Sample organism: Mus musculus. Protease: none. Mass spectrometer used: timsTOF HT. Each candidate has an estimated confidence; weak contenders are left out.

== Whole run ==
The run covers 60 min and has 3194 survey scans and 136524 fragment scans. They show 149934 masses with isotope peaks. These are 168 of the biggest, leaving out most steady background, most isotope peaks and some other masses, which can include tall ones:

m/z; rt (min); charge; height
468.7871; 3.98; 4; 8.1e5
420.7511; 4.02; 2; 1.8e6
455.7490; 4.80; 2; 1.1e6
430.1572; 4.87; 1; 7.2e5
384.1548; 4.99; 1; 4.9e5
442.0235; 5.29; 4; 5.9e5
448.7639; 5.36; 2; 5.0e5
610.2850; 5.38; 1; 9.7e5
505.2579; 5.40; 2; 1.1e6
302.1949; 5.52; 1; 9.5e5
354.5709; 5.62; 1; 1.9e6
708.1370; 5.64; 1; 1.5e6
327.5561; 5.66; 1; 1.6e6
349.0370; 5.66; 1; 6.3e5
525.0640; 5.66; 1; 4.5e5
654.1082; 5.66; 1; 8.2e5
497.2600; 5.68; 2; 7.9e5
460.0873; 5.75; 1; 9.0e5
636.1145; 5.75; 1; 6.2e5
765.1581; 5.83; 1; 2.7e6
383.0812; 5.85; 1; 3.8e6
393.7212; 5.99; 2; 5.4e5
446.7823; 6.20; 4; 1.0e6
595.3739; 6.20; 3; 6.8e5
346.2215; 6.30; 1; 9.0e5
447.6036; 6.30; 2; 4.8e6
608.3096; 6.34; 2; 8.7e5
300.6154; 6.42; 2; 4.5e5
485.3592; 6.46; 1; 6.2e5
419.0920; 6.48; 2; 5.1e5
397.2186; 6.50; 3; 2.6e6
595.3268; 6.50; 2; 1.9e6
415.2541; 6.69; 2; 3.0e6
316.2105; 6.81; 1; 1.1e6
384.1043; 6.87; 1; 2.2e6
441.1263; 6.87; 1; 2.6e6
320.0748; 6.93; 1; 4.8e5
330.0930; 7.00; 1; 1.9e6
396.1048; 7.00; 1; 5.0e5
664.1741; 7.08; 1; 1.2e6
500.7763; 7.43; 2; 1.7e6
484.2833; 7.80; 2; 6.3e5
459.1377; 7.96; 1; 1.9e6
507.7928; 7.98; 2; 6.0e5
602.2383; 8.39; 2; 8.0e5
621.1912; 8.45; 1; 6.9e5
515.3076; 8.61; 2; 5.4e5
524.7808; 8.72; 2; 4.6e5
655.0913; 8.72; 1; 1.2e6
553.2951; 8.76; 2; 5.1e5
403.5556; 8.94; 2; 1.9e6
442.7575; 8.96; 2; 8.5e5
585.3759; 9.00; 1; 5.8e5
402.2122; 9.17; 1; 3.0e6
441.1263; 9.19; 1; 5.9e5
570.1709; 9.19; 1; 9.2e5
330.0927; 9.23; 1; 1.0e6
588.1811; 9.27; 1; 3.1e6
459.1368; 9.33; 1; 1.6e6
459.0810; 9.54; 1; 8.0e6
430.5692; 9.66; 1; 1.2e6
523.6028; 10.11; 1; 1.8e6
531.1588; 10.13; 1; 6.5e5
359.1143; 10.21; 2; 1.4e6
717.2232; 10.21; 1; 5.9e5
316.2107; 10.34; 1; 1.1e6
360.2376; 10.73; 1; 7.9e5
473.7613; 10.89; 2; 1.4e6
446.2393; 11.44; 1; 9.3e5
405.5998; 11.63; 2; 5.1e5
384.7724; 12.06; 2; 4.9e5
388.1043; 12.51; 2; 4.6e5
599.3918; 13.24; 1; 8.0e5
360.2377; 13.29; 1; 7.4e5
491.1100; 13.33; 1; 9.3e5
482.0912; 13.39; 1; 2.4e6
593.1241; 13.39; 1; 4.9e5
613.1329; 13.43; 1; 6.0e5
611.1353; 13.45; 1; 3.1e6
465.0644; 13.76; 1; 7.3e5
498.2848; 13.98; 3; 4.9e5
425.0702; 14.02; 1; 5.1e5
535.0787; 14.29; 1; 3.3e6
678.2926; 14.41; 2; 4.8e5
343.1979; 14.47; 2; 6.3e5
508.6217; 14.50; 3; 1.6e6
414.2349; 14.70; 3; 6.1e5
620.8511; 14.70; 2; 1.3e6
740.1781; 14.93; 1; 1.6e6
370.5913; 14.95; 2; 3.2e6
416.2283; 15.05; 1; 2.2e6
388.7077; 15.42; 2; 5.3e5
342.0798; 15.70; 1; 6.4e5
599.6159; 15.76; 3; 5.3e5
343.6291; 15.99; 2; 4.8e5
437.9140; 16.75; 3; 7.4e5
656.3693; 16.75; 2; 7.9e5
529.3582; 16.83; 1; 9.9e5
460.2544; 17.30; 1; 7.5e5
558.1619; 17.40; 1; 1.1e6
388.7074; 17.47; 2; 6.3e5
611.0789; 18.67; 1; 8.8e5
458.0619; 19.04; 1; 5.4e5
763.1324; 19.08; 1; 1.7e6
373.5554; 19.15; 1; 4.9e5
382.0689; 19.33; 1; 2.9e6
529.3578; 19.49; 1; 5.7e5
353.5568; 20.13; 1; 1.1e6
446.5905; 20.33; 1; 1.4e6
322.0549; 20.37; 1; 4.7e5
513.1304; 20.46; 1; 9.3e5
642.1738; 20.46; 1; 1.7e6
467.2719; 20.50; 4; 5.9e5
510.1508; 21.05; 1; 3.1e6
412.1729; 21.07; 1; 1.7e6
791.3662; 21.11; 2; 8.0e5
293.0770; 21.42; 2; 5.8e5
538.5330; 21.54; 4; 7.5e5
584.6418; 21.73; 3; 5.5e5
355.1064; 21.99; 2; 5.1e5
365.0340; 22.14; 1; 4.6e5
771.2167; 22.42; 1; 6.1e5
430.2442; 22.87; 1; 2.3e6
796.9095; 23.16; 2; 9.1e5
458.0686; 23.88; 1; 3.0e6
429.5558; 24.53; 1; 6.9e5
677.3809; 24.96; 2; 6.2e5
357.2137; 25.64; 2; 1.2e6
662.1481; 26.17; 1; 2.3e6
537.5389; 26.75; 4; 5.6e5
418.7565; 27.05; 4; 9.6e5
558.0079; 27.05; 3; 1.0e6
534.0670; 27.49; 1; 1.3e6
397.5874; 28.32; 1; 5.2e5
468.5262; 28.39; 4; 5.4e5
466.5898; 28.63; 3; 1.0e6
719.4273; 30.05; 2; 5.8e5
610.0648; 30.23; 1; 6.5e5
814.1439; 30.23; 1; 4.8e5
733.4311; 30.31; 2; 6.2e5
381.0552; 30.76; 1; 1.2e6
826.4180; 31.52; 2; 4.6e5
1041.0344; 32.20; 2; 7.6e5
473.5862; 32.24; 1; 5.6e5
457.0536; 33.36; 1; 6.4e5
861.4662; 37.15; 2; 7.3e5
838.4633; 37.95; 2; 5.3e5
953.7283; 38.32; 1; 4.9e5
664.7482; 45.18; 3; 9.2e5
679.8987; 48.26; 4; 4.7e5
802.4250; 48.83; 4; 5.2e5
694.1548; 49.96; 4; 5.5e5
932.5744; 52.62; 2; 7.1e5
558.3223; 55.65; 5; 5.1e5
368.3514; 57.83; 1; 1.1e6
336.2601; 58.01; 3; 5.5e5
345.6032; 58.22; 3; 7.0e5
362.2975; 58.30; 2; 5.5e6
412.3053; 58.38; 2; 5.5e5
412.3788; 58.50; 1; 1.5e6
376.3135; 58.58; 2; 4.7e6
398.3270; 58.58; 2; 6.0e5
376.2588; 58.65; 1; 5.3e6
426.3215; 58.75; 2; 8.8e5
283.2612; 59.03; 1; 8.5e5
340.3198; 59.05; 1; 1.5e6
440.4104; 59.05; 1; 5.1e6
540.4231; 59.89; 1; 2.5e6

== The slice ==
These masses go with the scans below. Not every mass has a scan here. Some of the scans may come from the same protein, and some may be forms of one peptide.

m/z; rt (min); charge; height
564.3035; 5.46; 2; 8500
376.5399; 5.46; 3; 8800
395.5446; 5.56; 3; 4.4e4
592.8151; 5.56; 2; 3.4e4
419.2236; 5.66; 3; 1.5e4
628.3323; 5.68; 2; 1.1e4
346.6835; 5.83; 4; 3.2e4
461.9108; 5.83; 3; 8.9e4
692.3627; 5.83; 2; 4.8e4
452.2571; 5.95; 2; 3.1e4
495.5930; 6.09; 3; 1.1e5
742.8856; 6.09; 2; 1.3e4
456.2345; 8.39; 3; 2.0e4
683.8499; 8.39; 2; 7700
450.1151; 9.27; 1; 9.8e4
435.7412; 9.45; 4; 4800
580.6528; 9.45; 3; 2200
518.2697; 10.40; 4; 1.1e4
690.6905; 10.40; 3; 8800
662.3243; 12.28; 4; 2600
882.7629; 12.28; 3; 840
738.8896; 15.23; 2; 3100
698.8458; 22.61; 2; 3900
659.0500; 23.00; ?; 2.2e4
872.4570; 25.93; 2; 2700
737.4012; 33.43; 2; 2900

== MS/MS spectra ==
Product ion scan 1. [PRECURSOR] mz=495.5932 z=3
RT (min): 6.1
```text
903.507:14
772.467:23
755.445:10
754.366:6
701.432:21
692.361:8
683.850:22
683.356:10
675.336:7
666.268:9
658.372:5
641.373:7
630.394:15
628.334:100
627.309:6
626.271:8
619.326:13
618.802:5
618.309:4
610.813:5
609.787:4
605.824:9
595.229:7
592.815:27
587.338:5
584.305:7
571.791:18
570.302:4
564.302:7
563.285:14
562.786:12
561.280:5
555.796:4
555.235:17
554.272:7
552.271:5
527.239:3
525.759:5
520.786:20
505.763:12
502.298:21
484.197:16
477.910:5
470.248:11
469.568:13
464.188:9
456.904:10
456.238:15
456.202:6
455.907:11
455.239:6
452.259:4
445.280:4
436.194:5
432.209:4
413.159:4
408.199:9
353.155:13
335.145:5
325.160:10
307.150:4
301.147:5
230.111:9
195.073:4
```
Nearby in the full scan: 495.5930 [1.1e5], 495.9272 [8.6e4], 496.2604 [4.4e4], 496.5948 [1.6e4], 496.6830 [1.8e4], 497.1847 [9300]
Ranked matches:
1) TQAGSHMAAKGKANL - firm, 99%
Source protein: Catalase (Cat, P24270)
What each peak is:
y4 445.280
y5 502.298
y6 630.394
y7 701.432
y8 772.467
y9 903.507
y9^2 452.259
y10^2 520.786
y11^2 564.302
y12^2 592.815
y13^2 628.334
y14^2 692.361
b2 230.111
b3 301.147
y8-17 755.445
y11-17^2 555.796
y12-17^2 584.305
y13-18^2 619.326
y14-18^2 683.356
y14-17^2 683.850
internal AGSH 353.155
internal GSHM 413.159

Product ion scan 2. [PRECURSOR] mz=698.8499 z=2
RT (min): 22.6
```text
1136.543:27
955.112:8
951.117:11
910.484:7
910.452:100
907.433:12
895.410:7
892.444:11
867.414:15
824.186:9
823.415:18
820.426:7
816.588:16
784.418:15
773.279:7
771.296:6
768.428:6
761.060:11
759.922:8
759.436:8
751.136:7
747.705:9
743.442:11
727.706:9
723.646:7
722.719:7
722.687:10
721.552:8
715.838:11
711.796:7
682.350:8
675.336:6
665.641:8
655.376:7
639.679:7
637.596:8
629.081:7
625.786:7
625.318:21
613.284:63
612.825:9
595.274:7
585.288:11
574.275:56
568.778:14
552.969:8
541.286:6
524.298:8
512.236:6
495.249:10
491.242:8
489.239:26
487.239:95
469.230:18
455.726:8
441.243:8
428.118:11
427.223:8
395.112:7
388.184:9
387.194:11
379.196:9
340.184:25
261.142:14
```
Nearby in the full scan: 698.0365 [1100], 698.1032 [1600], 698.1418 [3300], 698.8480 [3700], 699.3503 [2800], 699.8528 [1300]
Ranked matches:
1) KEEPEPLSPELE - good, 95%
Source protein: Probable thioesterase PNKD (Pnkd, Q69ZP3)
What each peak is:
y2 261.142
y4 487.239
y5 574.275
y7 784.418
b3 387.194
b5 613.284
b7 823.415
b8 910.452
b8^2 455.726
b10 1136.543
b10^2 568.778
b11^2 625.318
y4-18 469.230
b5-18 595.274
b8-18 892.444
b9-18^2 495.249
a5 585.288
internal EPL 340.184

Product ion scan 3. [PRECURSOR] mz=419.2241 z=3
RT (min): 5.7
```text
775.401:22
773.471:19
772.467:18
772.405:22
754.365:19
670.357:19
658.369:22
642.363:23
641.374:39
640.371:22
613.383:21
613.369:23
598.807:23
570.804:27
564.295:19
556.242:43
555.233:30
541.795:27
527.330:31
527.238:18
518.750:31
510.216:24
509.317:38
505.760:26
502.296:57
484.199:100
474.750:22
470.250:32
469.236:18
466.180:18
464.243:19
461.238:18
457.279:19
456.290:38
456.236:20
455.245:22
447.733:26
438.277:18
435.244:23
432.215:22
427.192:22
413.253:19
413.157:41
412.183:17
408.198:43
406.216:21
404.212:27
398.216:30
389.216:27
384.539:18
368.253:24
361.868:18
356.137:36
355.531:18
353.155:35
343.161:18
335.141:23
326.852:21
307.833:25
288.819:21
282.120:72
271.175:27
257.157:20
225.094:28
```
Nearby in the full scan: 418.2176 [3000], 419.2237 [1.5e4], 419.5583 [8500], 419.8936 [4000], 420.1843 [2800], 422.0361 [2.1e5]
Relative to scan 1, the neutral mass is about 229.11 Da lighter. Shared peaks include scan 1's y5, y8 and y11^2.
Ranked matches:
1) AGSHMAAKGKANL - firm, 99%
Source protein: Catalase (Cat, P24270)
What each peak is:
y5 502.296
y8 772.467
y11^2 564.295
b4 353.155
b5 484.199
b6 555.233
b8 754.365
b10^2 470.250
b11^2 505.760
y6-17 613.369
b4-18 335.141
b5-18 466.180
b10-18^2 461.238
a6 527.238
internal AAK 271.175
internal GSH 282.120
internal SHM 356.137
internal GSHM 413.157

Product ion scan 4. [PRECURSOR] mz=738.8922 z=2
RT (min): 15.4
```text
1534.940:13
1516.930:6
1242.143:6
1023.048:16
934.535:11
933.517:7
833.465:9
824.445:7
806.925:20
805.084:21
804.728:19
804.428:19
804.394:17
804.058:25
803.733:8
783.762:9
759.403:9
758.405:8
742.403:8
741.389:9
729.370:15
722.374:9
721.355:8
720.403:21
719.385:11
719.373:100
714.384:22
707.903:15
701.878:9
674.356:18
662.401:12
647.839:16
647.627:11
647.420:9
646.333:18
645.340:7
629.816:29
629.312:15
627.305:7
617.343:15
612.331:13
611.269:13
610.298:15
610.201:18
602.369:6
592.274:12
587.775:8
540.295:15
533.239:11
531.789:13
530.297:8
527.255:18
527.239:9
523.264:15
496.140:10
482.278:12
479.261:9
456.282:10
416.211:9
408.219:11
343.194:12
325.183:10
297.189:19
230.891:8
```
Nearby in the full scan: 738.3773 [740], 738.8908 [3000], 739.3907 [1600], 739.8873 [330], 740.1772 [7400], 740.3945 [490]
Ranked matches: unassigned

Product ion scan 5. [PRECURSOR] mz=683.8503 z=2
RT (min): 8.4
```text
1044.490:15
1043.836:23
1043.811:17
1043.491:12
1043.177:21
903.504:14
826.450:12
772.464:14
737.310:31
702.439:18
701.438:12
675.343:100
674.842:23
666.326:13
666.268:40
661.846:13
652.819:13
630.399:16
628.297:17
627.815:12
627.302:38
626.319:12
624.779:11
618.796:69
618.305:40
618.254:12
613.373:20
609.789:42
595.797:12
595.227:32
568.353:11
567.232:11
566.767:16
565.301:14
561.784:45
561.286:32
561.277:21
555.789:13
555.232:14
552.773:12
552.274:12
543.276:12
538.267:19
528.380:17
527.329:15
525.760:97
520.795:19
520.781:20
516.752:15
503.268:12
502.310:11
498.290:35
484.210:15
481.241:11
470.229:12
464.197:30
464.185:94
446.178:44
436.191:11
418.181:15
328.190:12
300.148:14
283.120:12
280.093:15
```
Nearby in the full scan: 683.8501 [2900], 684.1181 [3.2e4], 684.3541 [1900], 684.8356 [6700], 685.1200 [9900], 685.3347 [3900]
Relative to scan 3, the neutral mass is about 111.04 Da heavier. The peaks in common include that scan's y8. Moved by the same mass, divided by the ion's charge: that scan's b4 to 464.185 (b5 here), b5 to 595.227 (b6 here), b6 to 666.268 (b7 here), b10^2 to 525.760 (b11^2 here), b11^2 to 561.277 (b12^2 here).
Ranked matches:
1) (pyro)-QAGSHMAAKGKANL - firm, 99%
Source protein: Catalase (Cat, P24270)
What each peak is:
y6 630.399
y7 701.438
y8 772.464
y9 903.504
y10^2 520.781
b5 464.185
b6 595.227
b7 666.268
b8 737.310
b11^2 525.760
b12^2 561.277
b13^2 618.305
y6-17 613.373
y11-17^2 555.789
b5-18 446.178
b11-18^2 516.752
b12-18^2 552.274
b12-17^2 552.773
b13-17^2 609.789
a5 436.191
a6 567.232
precursor-18^2 674.842
precursor-17^2 675.343

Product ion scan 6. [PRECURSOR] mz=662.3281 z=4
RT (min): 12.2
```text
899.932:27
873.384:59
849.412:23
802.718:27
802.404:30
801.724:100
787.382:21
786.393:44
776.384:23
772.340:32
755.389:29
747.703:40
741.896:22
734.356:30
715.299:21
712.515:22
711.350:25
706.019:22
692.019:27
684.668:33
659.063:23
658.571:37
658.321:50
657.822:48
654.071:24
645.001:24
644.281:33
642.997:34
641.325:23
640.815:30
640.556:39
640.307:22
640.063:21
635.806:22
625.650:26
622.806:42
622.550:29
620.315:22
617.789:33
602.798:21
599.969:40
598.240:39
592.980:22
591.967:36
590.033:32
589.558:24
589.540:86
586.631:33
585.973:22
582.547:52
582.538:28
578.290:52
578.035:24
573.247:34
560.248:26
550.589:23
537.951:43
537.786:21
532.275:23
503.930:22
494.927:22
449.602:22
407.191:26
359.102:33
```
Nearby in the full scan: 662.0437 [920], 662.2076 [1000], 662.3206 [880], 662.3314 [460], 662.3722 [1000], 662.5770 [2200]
Ranked matches:
1) DKYNAEKPKNAIHTYTQAGSHMAA - good, 90%
Source protein: Catalase (Cat, P24270)
What each peak is:
y6 573.247
y7 644.281
y8 772.340
y9 873.384
y17^3 599.969
y22^3 801.724
b3 407.191
b7 849.412
b9^2 537.786
b13^2 755.389
b13^3 503.930
b15^3 591.967
b16^3 625.650
b18^3 692.019
y11-18^2 560.248
precursor-18^4 657.822

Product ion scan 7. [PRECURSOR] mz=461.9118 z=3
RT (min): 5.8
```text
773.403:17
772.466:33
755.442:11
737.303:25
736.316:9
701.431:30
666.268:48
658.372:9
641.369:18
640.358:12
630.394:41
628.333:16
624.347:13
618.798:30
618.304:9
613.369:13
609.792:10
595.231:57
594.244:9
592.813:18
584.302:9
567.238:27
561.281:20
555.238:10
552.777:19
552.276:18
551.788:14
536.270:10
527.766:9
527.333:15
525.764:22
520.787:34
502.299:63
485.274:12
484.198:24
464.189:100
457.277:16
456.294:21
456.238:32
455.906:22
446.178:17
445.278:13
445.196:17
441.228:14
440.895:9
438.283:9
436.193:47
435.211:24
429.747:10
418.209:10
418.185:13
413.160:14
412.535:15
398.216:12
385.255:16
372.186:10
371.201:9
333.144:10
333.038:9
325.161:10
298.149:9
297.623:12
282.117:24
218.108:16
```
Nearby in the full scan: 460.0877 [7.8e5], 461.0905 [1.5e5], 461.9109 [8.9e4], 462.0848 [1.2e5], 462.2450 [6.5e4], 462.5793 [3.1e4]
Relative to scan 5, this peptide measures about 17.03 Da heavier. The peaks in common include that scan's y6, y7, y8 and y10^2.
Ranked matches:
1) QAGSHMAAKGKANL - firm, 99%
Source protein: Catalase (Cat, P24270)
What each peak is:
y4 445.278
y5 502.299
y6 630.394
y7 701.431
y8 772.466
y10^2 520.787
y12^2 592.813
y13^2 628.333
y5-17 485.274
y6-17 613.369
y8-17 755.442
y12-17^2 584.302
b5-17 464.189
b6-18 594.244
b6-17 595.231
b6-18^2 297.623
b7-17 666.268
b7-18^2 333.144
b8-18 736.316
b8-17 737.303
b11-17^2 525.764
b12-17^2 561.281
b13-17^2 618.304
precursor-18^3 455.906
precursor-17^3 456.238
internal GKAN 371.201
internal AKGK 385.255
internal GSHM 413.160

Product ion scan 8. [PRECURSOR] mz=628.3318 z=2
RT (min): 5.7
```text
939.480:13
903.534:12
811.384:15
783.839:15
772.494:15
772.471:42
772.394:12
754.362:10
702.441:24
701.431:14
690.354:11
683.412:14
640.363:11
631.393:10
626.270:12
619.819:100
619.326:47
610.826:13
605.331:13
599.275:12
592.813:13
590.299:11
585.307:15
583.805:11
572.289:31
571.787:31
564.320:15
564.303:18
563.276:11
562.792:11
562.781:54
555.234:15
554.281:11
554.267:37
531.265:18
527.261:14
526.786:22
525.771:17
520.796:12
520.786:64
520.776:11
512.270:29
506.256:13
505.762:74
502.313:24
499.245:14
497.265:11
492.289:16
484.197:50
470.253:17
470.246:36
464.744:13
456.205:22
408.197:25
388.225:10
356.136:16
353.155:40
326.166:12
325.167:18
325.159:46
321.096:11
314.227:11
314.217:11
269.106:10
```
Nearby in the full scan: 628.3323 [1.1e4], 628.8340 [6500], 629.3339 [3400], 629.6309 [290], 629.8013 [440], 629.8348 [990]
The same neutral mass as scan 3, at another charge and at about the same time. The peaks in common include scan 3's b4, b5, b6, b8, b10^2, b11^2, y8 and y11^2.
Ranked matches:
1) AGSHMAAKGKANL - firm, 99%
Source protein: Catalase (Cat, P24270)
What each peak is:
y7 701.431
y8 772.471
y10^2 520.786
y11^2 564.303
y12^2 592.813
b4 353.155
b5 484.197
b6 555.234
b7 626.270
b8 754.362
b9 811.384
b10 939.480
b10^2 470.246
b11^2 505.762
b12^2 562.781
y10-17^2 512.270
y12-18^2 583.805
b12-17^2 554.267
a4 325.159
precursor-18^2 619.326
precursor-17^2 619.819
internal HM 269.106
internal KGK 314.217
internal SHM 356.136

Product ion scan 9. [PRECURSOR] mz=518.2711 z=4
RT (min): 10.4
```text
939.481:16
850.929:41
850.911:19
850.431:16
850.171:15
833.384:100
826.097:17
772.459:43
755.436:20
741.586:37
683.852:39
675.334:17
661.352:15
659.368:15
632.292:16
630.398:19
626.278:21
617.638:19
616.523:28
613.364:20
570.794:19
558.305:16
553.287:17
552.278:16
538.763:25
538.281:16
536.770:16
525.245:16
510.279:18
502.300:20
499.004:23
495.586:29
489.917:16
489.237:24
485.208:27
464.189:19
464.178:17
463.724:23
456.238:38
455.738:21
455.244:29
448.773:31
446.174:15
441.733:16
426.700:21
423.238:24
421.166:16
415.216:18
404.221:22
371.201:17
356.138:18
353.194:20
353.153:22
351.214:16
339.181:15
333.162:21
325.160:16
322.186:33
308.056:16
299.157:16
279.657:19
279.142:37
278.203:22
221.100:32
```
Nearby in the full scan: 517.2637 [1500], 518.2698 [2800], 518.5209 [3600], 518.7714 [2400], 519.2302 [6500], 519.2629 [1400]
Compared with scan 1, the neutral mass is about 585.30 Da heavier. Recurring here: scan 1's y5, y6 and y8.
Ranked matches:
1) AIHTYTQAGSHMAAKGKANL - good, 90%
Source protein: Catalase (Cat, P24270)
What each peak is:
y5 502.300
y6 630.398
y7^2 351.214
y8 772.459
y15^3 495.586
b3 322.186
b4 423.238
y6-17 613.364
y8-17 755.436
y14-17^2 683.852
b9-17^2 463.724

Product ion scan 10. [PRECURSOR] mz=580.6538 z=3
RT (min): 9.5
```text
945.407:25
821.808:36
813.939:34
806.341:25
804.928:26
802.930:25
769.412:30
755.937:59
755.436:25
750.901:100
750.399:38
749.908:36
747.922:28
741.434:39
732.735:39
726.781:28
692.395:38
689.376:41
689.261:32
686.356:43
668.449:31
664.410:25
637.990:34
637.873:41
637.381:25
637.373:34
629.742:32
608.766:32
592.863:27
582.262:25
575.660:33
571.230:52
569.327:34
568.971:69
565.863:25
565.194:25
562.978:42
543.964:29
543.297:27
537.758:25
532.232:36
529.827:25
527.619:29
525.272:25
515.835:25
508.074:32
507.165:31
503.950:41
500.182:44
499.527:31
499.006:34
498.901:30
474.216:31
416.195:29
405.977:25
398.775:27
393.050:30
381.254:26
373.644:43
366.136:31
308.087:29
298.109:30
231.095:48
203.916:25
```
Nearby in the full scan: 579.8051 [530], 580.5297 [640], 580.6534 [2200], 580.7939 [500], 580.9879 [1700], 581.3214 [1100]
Ranked matches:
1) IQKKAVKNFTDVHPD - good, 90%
Source protein: Catalase (Cat, P24270)
What each peak is:
y2 231.095
y5 582.262
y13^2 749.908
y14^2 813.939
b6 668.449
b7^2 398.775
b11^2 637.373
b13^2 755.436
y14-18^2 804.928
b11^2 M+1 637.873

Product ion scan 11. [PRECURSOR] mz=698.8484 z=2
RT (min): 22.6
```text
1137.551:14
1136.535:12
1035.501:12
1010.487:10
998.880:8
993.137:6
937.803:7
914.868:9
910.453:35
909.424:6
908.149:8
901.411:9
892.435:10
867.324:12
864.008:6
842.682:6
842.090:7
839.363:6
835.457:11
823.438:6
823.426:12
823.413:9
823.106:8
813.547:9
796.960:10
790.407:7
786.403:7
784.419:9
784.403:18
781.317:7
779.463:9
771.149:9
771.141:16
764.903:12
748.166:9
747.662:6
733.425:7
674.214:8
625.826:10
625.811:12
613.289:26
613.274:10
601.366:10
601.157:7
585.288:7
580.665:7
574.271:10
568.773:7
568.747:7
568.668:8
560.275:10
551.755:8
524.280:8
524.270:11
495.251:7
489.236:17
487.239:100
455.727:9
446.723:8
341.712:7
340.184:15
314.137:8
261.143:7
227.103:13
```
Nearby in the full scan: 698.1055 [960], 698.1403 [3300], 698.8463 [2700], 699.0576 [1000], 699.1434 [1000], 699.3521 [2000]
Same precursor as scan 2 and at about the same time. Recurring here: scan 2's b8, b8^2, b10, b10^2, y2, y4, y5 and y7.
Ranked matches:
1) KEEPEPLSPELE - good, 90%
Source protein: Probable thioesterase PNKD (Pnkd, Q69ZP3)
What each peak is:
y2 261.143
y4 487.239
y5 574.271
y7 784.403
y9 1010.487
b5 613.289
b7 823.426
b8 910.453
b8^2 455.727
b10 1136.535
b10^2 568.773
b8-18 892.435
b8-18^2 446.723
b9-18^2 495.251
a5 585.288
internal EPL 340.184
internal PEPLS 524.270

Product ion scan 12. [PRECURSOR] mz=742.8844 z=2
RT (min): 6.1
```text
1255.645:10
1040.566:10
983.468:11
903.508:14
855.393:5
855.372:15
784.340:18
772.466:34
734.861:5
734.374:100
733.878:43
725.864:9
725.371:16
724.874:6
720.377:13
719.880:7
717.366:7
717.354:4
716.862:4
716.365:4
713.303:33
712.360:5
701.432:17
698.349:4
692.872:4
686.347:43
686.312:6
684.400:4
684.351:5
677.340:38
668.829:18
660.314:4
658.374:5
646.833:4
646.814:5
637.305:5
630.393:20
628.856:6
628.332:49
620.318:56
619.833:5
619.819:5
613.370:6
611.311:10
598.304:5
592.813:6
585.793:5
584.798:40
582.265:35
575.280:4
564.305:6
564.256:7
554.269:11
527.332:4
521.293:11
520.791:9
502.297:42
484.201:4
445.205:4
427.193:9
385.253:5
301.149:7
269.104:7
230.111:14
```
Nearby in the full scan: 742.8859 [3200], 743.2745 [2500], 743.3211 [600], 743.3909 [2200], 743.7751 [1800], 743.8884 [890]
Same neutral mass as scan 1, at another charge and at about the same time. Shared peaks include that scan's y6, y7, y8, y9, y10^2, y11^2, y12^2 and y13^2.
Ranked matches:
1) TQAGSHMAAKGKANL - firm, 99%
Source protein: Catalase (Cat, P24270)
What each peak is:
y5 502.297
y6 630.393
y7 701.432
y8 772.466
y9 903.508
y10 1040.566
y10^2 520.791
y11^2 564.305
y12^2 592.813
y13 1255.645
y13^2 628.332
b2 230.111
b3 301.149
b5 445.205
b6 582.265
b7 713.303
b8 784.340
b9 855.372
b10 983.468
b12^2 584.798
b13^2 620.318
b14^2 677.340
y6-17 613.370
y7-17 684.400
y13-17^2 619.819
b5-18 427.193
b6-18 564.256
b13-18^2 611.311
b14-17^2 668.829
a6 554.269
precursor-18^2 733.878
precursor-17^2 734.374
internal HM 269.104
internal AKGK 385.253
y10^2 M+1 521.293

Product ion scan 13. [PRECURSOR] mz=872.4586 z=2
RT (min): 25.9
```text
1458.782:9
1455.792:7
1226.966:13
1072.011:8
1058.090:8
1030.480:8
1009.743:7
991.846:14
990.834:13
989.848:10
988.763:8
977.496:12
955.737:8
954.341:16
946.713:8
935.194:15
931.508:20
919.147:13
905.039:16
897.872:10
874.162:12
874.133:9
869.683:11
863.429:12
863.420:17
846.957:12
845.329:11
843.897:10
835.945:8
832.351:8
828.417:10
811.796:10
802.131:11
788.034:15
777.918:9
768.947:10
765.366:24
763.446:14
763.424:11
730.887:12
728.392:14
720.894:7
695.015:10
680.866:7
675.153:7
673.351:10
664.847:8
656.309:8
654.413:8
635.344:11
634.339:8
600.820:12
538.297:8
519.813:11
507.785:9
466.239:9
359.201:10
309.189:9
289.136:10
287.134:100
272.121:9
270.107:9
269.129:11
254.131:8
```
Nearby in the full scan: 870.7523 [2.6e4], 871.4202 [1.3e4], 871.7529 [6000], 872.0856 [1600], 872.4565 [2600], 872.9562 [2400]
Ranked matches:
1) RPPDPAPTPLGTSGLPNG - good, 90%
Source protein: Transcription factor p65 (Rela, Q04207)
What each peak is:
y3 287.134
b4 466.239
b12^2 600.820
b16^2 777.918
y3-17 270.107

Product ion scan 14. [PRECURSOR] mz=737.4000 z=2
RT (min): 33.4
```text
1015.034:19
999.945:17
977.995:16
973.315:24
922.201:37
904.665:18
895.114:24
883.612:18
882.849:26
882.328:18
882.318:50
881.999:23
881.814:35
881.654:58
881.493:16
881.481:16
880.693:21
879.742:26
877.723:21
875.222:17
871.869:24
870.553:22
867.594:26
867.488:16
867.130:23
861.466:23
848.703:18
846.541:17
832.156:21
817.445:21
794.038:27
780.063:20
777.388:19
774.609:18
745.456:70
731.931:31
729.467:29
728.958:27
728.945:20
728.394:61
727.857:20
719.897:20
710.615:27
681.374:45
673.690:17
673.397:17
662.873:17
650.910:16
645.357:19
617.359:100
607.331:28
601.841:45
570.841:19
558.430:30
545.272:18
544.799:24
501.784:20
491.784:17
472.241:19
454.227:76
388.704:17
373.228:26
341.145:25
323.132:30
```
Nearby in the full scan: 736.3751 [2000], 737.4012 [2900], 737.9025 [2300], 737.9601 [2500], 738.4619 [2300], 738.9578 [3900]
Ranked matches:
1) (ac)-AASSLEQKLSRLE - firm, 99%
Source protein: Dual specificity mitogen-activated protein kinase kinase 7 (Map2k7, Q8CE90)
What each peak is:
y5 617.359
y6 745.456
y6^2 373.228
y8^2 501.784
y10^2 601.841
y11^2 645.357
b5 472.241
b11^2 607.331
b4-18 341.145
b5-18 454.227
precursor-18^2 728.394

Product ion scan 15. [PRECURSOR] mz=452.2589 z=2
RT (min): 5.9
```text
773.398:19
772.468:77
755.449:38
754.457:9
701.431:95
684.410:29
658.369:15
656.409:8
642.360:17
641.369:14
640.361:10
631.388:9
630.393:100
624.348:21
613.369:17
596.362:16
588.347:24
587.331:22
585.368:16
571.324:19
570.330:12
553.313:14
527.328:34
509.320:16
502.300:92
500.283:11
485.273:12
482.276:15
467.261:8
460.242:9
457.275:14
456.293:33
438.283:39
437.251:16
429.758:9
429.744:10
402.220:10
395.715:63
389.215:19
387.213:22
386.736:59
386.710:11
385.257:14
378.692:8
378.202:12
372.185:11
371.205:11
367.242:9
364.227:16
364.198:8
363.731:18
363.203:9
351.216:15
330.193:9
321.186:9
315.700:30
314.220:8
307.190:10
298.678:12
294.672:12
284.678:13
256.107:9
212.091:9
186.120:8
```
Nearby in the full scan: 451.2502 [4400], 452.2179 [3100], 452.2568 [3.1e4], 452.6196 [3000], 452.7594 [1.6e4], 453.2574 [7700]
Compared with scan 8, the neutral mass is about 352.15 Da lighter. Shared peaks include that scan's y7 and y8. Moved by the same mass, divided by the ion's charge: scan 8's b8 to 402.220 (b4 here), b10 to 587.331 (b6 here), b12^2 to 386.710 (b8^2 here).
Ranked matches:
1) MAAKGKANL - firm, 99%
Source protein: Catalase (Cat, P24270)
What each peak is:
y5 502.300
y6 630.393
y6^2 315.700
y7 701.431
y7^2 351.216
y8 772.468
y8^2 386.736
b4 402.220
b6 587.331
b7 658.369
b8^2 386.710
y5-17 485.273
y6-17 613.369
y6-17^2 307.190
y7-17 684.410
y8-17 755.449
b7-18 640.361
b8-17^2 378.202
internal KGK 314.220
internal GKAN 371.205
internal AKGK 385.257

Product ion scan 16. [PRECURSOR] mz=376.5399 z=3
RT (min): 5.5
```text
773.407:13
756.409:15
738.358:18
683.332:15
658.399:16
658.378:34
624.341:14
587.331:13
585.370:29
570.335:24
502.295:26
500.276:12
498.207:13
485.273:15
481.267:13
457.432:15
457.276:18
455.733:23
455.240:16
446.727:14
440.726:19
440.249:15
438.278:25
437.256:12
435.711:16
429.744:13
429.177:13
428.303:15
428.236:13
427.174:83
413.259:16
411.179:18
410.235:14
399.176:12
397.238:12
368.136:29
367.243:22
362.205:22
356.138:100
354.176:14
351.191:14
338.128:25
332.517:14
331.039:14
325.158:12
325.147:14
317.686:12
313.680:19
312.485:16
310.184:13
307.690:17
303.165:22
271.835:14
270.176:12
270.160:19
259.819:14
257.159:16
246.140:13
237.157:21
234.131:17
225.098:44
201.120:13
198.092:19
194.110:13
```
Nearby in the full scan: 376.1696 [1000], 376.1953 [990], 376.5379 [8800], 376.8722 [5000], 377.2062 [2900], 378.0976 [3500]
Relative to scan 8, this peptide measures about 128.05 Da lighter. Shifted by that mass: scan 8's b4 to 225.098 (b2 here), b5 to 356.138 (b3 here), b6 to 427.174 (b4 here), b7 to 498.207 (b5 here), b9 to 683.332 (b7 here).
Ranked matches:
1) SHMAAKGKANL - firm, 99%
Source protein: Catalase (Cat, P24270)
What each peak is:
y2 246.140
y5 502.295
b2 225.098
b3 356.138
b4 427.174
b5 498.207
b7 683.332
y5-17 485.273
b3-18 338.128
a4 399.176
internal AKG 257.159
internal HMAA 411.179

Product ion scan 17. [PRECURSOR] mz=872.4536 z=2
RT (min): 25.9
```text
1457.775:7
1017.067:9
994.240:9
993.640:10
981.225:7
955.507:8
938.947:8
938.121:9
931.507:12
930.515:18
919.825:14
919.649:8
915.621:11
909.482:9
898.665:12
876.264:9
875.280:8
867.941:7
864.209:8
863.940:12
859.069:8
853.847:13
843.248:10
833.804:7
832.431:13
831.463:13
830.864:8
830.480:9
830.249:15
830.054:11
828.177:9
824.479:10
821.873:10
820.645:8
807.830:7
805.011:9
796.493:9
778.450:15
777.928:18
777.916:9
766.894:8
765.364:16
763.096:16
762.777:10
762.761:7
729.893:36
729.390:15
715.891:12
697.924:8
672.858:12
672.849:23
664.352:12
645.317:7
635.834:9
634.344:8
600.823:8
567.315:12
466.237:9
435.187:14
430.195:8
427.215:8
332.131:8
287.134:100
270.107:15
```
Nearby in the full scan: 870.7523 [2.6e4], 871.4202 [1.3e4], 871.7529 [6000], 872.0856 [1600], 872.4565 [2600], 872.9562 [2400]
The same precursor as scan 13 and at about the same time. Recurring here: scan 13's b4, b12^2, b16^2 and y3.
Ranked matches:
1) RPPDPAPTPLGTSGLPNG - good, 90%
Source protein: Transcription factor p65 (Rela, Q04207)
What each peak is:
y3 287.134
y7 645.317
b4 466.237
b8 832.431
b12^2 600.823
b14^2 672.849
b15 1457.775
b15^2 729.390
b16^2 777.916
y3-17 270.107
precursor-17^2 863.940
internal PTPLGT 567.315

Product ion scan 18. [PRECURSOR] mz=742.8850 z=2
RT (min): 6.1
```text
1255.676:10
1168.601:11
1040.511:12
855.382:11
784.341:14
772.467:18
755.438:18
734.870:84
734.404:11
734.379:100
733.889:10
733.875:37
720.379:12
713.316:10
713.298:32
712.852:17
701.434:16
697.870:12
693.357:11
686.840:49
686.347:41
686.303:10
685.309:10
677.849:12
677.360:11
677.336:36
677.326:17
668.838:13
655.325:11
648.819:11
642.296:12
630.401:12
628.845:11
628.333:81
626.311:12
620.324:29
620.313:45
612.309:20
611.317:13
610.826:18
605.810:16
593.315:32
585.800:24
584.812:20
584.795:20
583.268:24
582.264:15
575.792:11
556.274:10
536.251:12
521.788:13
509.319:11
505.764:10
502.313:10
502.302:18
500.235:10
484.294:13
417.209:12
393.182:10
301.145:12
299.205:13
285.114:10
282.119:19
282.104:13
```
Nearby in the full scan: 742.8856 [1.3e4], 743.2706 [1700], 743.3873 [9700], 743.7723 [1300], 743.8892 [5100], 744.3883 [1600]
Same precursor as scan 12 and at about the same time. Shared peaks include that scan's b12^2, b13^2, b14^2, y5, y6, y7, y8 and y13^2.
Ranked matches:
1) TQAGSHMAAKGKANL - firm, 99%
Source protein: Catalase (Cat, P24270)
What each peak is:
y5 502.302
y6 630.401
y7 701.434
y8 772.467
y13 1255.676
y13^2 628.333
b3 301.145
b6 582.264
b7 713.298
b8 784.341
b9 855.382
b11 1040.511
b12 1168.601
b12^2 584.795
b13^2 620.313
b14^2 677.336
y8-17 755.438
b12-18^2 575.792
b13-18^2 611.317
b14-17^2 668.838
a7 685.309
precursor-18^2 733.875
precursor-17^2 734.379
internal GSH 282.119

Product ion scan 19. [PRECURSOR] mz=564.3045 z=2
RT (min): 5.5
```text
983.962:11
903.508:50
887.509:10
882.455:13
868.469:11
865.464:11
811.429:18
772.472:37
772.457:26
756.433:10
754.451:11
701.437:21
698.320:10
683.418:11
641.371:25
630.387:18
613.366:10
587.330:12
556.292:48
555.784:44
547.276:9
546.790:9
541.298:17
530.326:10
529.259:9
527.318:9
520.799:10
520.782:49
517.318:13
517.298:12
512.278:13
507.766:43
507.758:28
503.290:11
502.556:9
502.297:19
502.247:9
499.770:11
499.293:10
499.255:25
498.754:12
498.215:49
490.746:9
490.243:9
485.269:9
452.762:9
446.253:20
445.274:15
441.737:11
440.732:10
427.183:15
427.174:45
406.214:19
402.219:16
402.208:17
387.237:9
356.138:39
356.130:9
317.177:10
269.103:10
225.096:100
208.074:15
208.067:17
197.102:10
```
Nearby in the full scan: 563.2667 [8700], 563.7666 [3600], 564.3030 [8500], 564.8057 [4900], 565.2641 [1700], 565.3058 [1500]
The same neutral mass as scan 16, in a different charge state and at about the same time. The peaks in common include that scan's b2, b3, b4, b5 and y5.
Ranked matches:
1) SHMAAKGKANL - firm, 99%
Source protein: Catalase (Cat, P24270)
What each peak is:
y3 317.177
y4 445.274
y5 502.297
y6 630.387
y7 701.437
y8 772.472
y9 903.508
y10^2 520.782
b2 225.096
b3 356.138
b4 427.174
b5 498.215
b8 811.429
b8^2 406.214
b9 882.455
b9^2 441.737
b10^2 498.754
y5-17 485.269
y6-17 613.366
y10-17^2 512.278
b10-17^2 490.243
a2 197.102
precursor-17^2 555.784
internal MAAK 402.219
b10-17^2 M+1 490.746

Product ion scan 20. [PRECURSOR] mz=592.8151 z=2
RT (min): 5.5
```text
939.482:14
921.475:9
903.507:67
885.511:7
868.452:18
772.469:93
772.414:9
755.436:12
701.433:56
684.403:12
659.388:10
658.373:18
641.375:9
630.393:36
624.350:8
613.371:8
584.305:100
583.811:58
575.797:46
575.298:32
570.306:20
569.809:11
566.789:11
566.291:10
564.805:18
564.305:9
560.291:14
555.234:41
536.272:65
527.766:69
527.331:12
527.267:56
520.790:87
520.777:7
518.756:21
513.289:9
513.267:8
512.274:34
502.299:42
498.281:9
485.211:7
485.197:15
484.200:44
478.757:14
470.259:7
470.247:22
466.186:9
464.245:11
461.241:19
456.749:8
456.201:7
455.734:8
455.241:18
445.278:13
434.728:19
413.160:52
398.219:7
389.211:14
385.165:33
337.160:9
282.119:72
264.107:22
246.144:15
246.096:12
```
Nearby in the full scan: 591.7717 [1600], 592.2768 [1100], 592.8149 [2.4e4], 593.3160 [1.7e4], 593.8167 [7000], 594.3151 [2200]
Compared with scan 16, this peptide measures about 57.02 Da heavier. The peaks in common include scan 16's y2 and y5. Shifted by that mass: scan 16's b2 to 282.119 (b3 here), b3 to 413.160 (b4 here), b4 to 484.200 (b5 here), b5 to 555.234 (b6 here).
Ranked matches:
1) GSHMAAKGKANL - firm, 99%
Source protein: Catalase (Cat, P24270)
What each peak is:
y2 246.144
y4 445.278
y5 502.299
y6 630.393
y7 701.433
y8 772.469
y9 903.507
y10^2 520.790
y11^2 564.305
b3 282.119
b4 413.160
b5 484.200
b6 555.234
b9 868.452
b9^2 434.728
b10 939.482
b10^2 470.247
b11^2 527.267
y6-17 613.371
y7-17 684.403
y8-17 755.436
y10-17^2 512.274
b3-18 264.107
b5-18 466.186
b10-18 921.475
b10-18^2 461.241
b11-17^2 518.756
a4 385.165
a5 456.201
precursor-18^2 583.811
precursor-17^2 584.305
b11^2 M+1 527.766

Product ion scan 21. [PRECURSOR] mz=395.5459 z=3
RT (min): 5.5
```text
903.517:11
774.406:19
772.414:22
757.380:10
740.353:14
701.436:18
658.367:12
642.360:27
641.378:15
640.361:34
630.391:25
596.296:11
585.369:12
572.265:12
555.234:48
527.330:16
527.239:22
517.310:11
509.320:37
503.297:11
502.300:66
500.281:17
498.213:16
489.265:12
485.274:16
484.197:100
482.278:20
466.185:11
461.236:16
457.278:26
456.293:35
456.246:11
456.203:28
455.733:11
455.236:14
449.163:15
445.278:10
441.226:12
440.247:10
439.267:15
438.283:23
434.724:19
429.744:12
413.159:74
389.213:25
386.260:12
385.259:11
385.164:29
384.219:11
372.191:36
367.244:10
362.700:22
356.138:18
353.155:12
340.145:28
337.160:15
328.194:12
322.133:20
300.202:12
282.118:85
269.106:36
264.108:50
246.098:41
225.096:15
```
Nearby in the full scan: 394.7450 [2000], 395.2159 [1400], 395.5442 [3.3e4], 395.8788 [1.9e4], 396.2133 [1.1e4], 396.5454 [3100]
The same neutral mass as scan 20, in a different charge state and at about the same time. The peaks in common include scan 20's b5, b6, b9^2, y4, y5, y6, y7 and y9.
Ranked matches:
1) GSHMAAKGKANL - firm, 99%
Source protein: Catalase (Cat, P24270)
What each peak is:
y4 445.278
y5 502.300
y6 630.391
y7 701.436
y9 903.517
b3 282.118
b4 413.159
b5 484.197
b6 555.234
b8 740.353
b9^2 434.724
y5-17 485.274
b3-18 264.108
b5-18 466.185
b10-18^2 461.236
a4 385.164
a5 456.203
a6 527.239
internal HMA 340.145
internal SHM 356.138
internal AKGK 385.259

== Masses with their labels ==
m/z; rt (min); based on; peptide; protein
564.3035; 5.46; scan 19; SHMAAKGKANL; Cat
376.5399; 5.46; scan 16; SHMAAKGKANL; Cat
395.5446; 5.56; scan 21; GSHMAAKGKANL; Cat
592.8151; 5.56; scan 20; GSHMAAKGKANL; Cat
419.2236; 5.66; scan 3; AGSHMAAKGKANL; Cat
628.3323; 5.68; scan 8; AGSHMAAKGKANL; Cat
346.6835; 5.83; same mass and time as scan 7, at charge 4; QAGSHMAAKGKANL; Cat
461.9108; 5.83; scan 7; QAGSHMAAKGKANL; Cat
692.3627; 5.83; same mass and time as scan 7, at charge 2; QAGSHMAAKGKANL; Cat
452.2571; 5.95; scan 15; MAAKGKANL; Cat
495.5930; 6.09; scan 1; TQAGSHMAAKGKANL; Cat
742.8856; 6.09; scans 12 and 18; TQAGSHMAAKGKANL; Cat
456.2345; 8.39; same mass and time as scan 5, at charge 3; (pyro)-QAGSHMAAKGKANL; Cat
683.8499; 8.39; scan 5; (pyro)-QAGSHMAAKGKANL; Cat
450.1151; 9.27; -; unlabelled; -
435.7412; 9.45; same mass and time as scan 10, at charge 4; IQKKAVKNFTDVHPD; Cat
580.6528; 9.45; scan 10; IQKKAVKNFTDVHPD; Cat
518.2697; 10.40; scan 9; AIHTYTQAGSHMAAKGKANL; Cat
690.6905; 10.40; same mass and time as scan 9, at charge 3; AIHTYTQAGSHMAAKGKANL; Cat
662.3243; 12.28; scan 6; DKYNAEKPKNAIHTYTQAGSHMAA; Cat
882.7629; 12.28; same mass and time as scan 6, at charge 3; DKYNAEKPKNAIHTYTQAGSHMAA; Cat
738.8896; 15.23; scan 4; unlabelled; -
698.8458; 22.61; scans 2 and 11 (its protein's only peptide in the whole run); KEEPEPLSPELE; Pnkd (rests on one peptide)
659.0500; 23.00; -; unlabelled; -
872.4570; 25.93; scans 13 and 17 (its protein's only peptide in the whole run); RPPDPAPTPLGTSGLPNG; Rela (rests on one peptide)
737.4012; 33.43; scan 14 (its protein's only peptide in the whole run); (ac)-AASSLEQKLSRLE; Map2k7 (rests on one peptide)

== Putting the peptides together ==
- Scans 1, 3, 5, 6, 7, 8, 9, 10, 12, 15, 16, 18, 19, 20 and 21: 9 peptides of Catalase (Cat, P24270). These scans cover residues 474-488 and 498-527 of its 527 residues.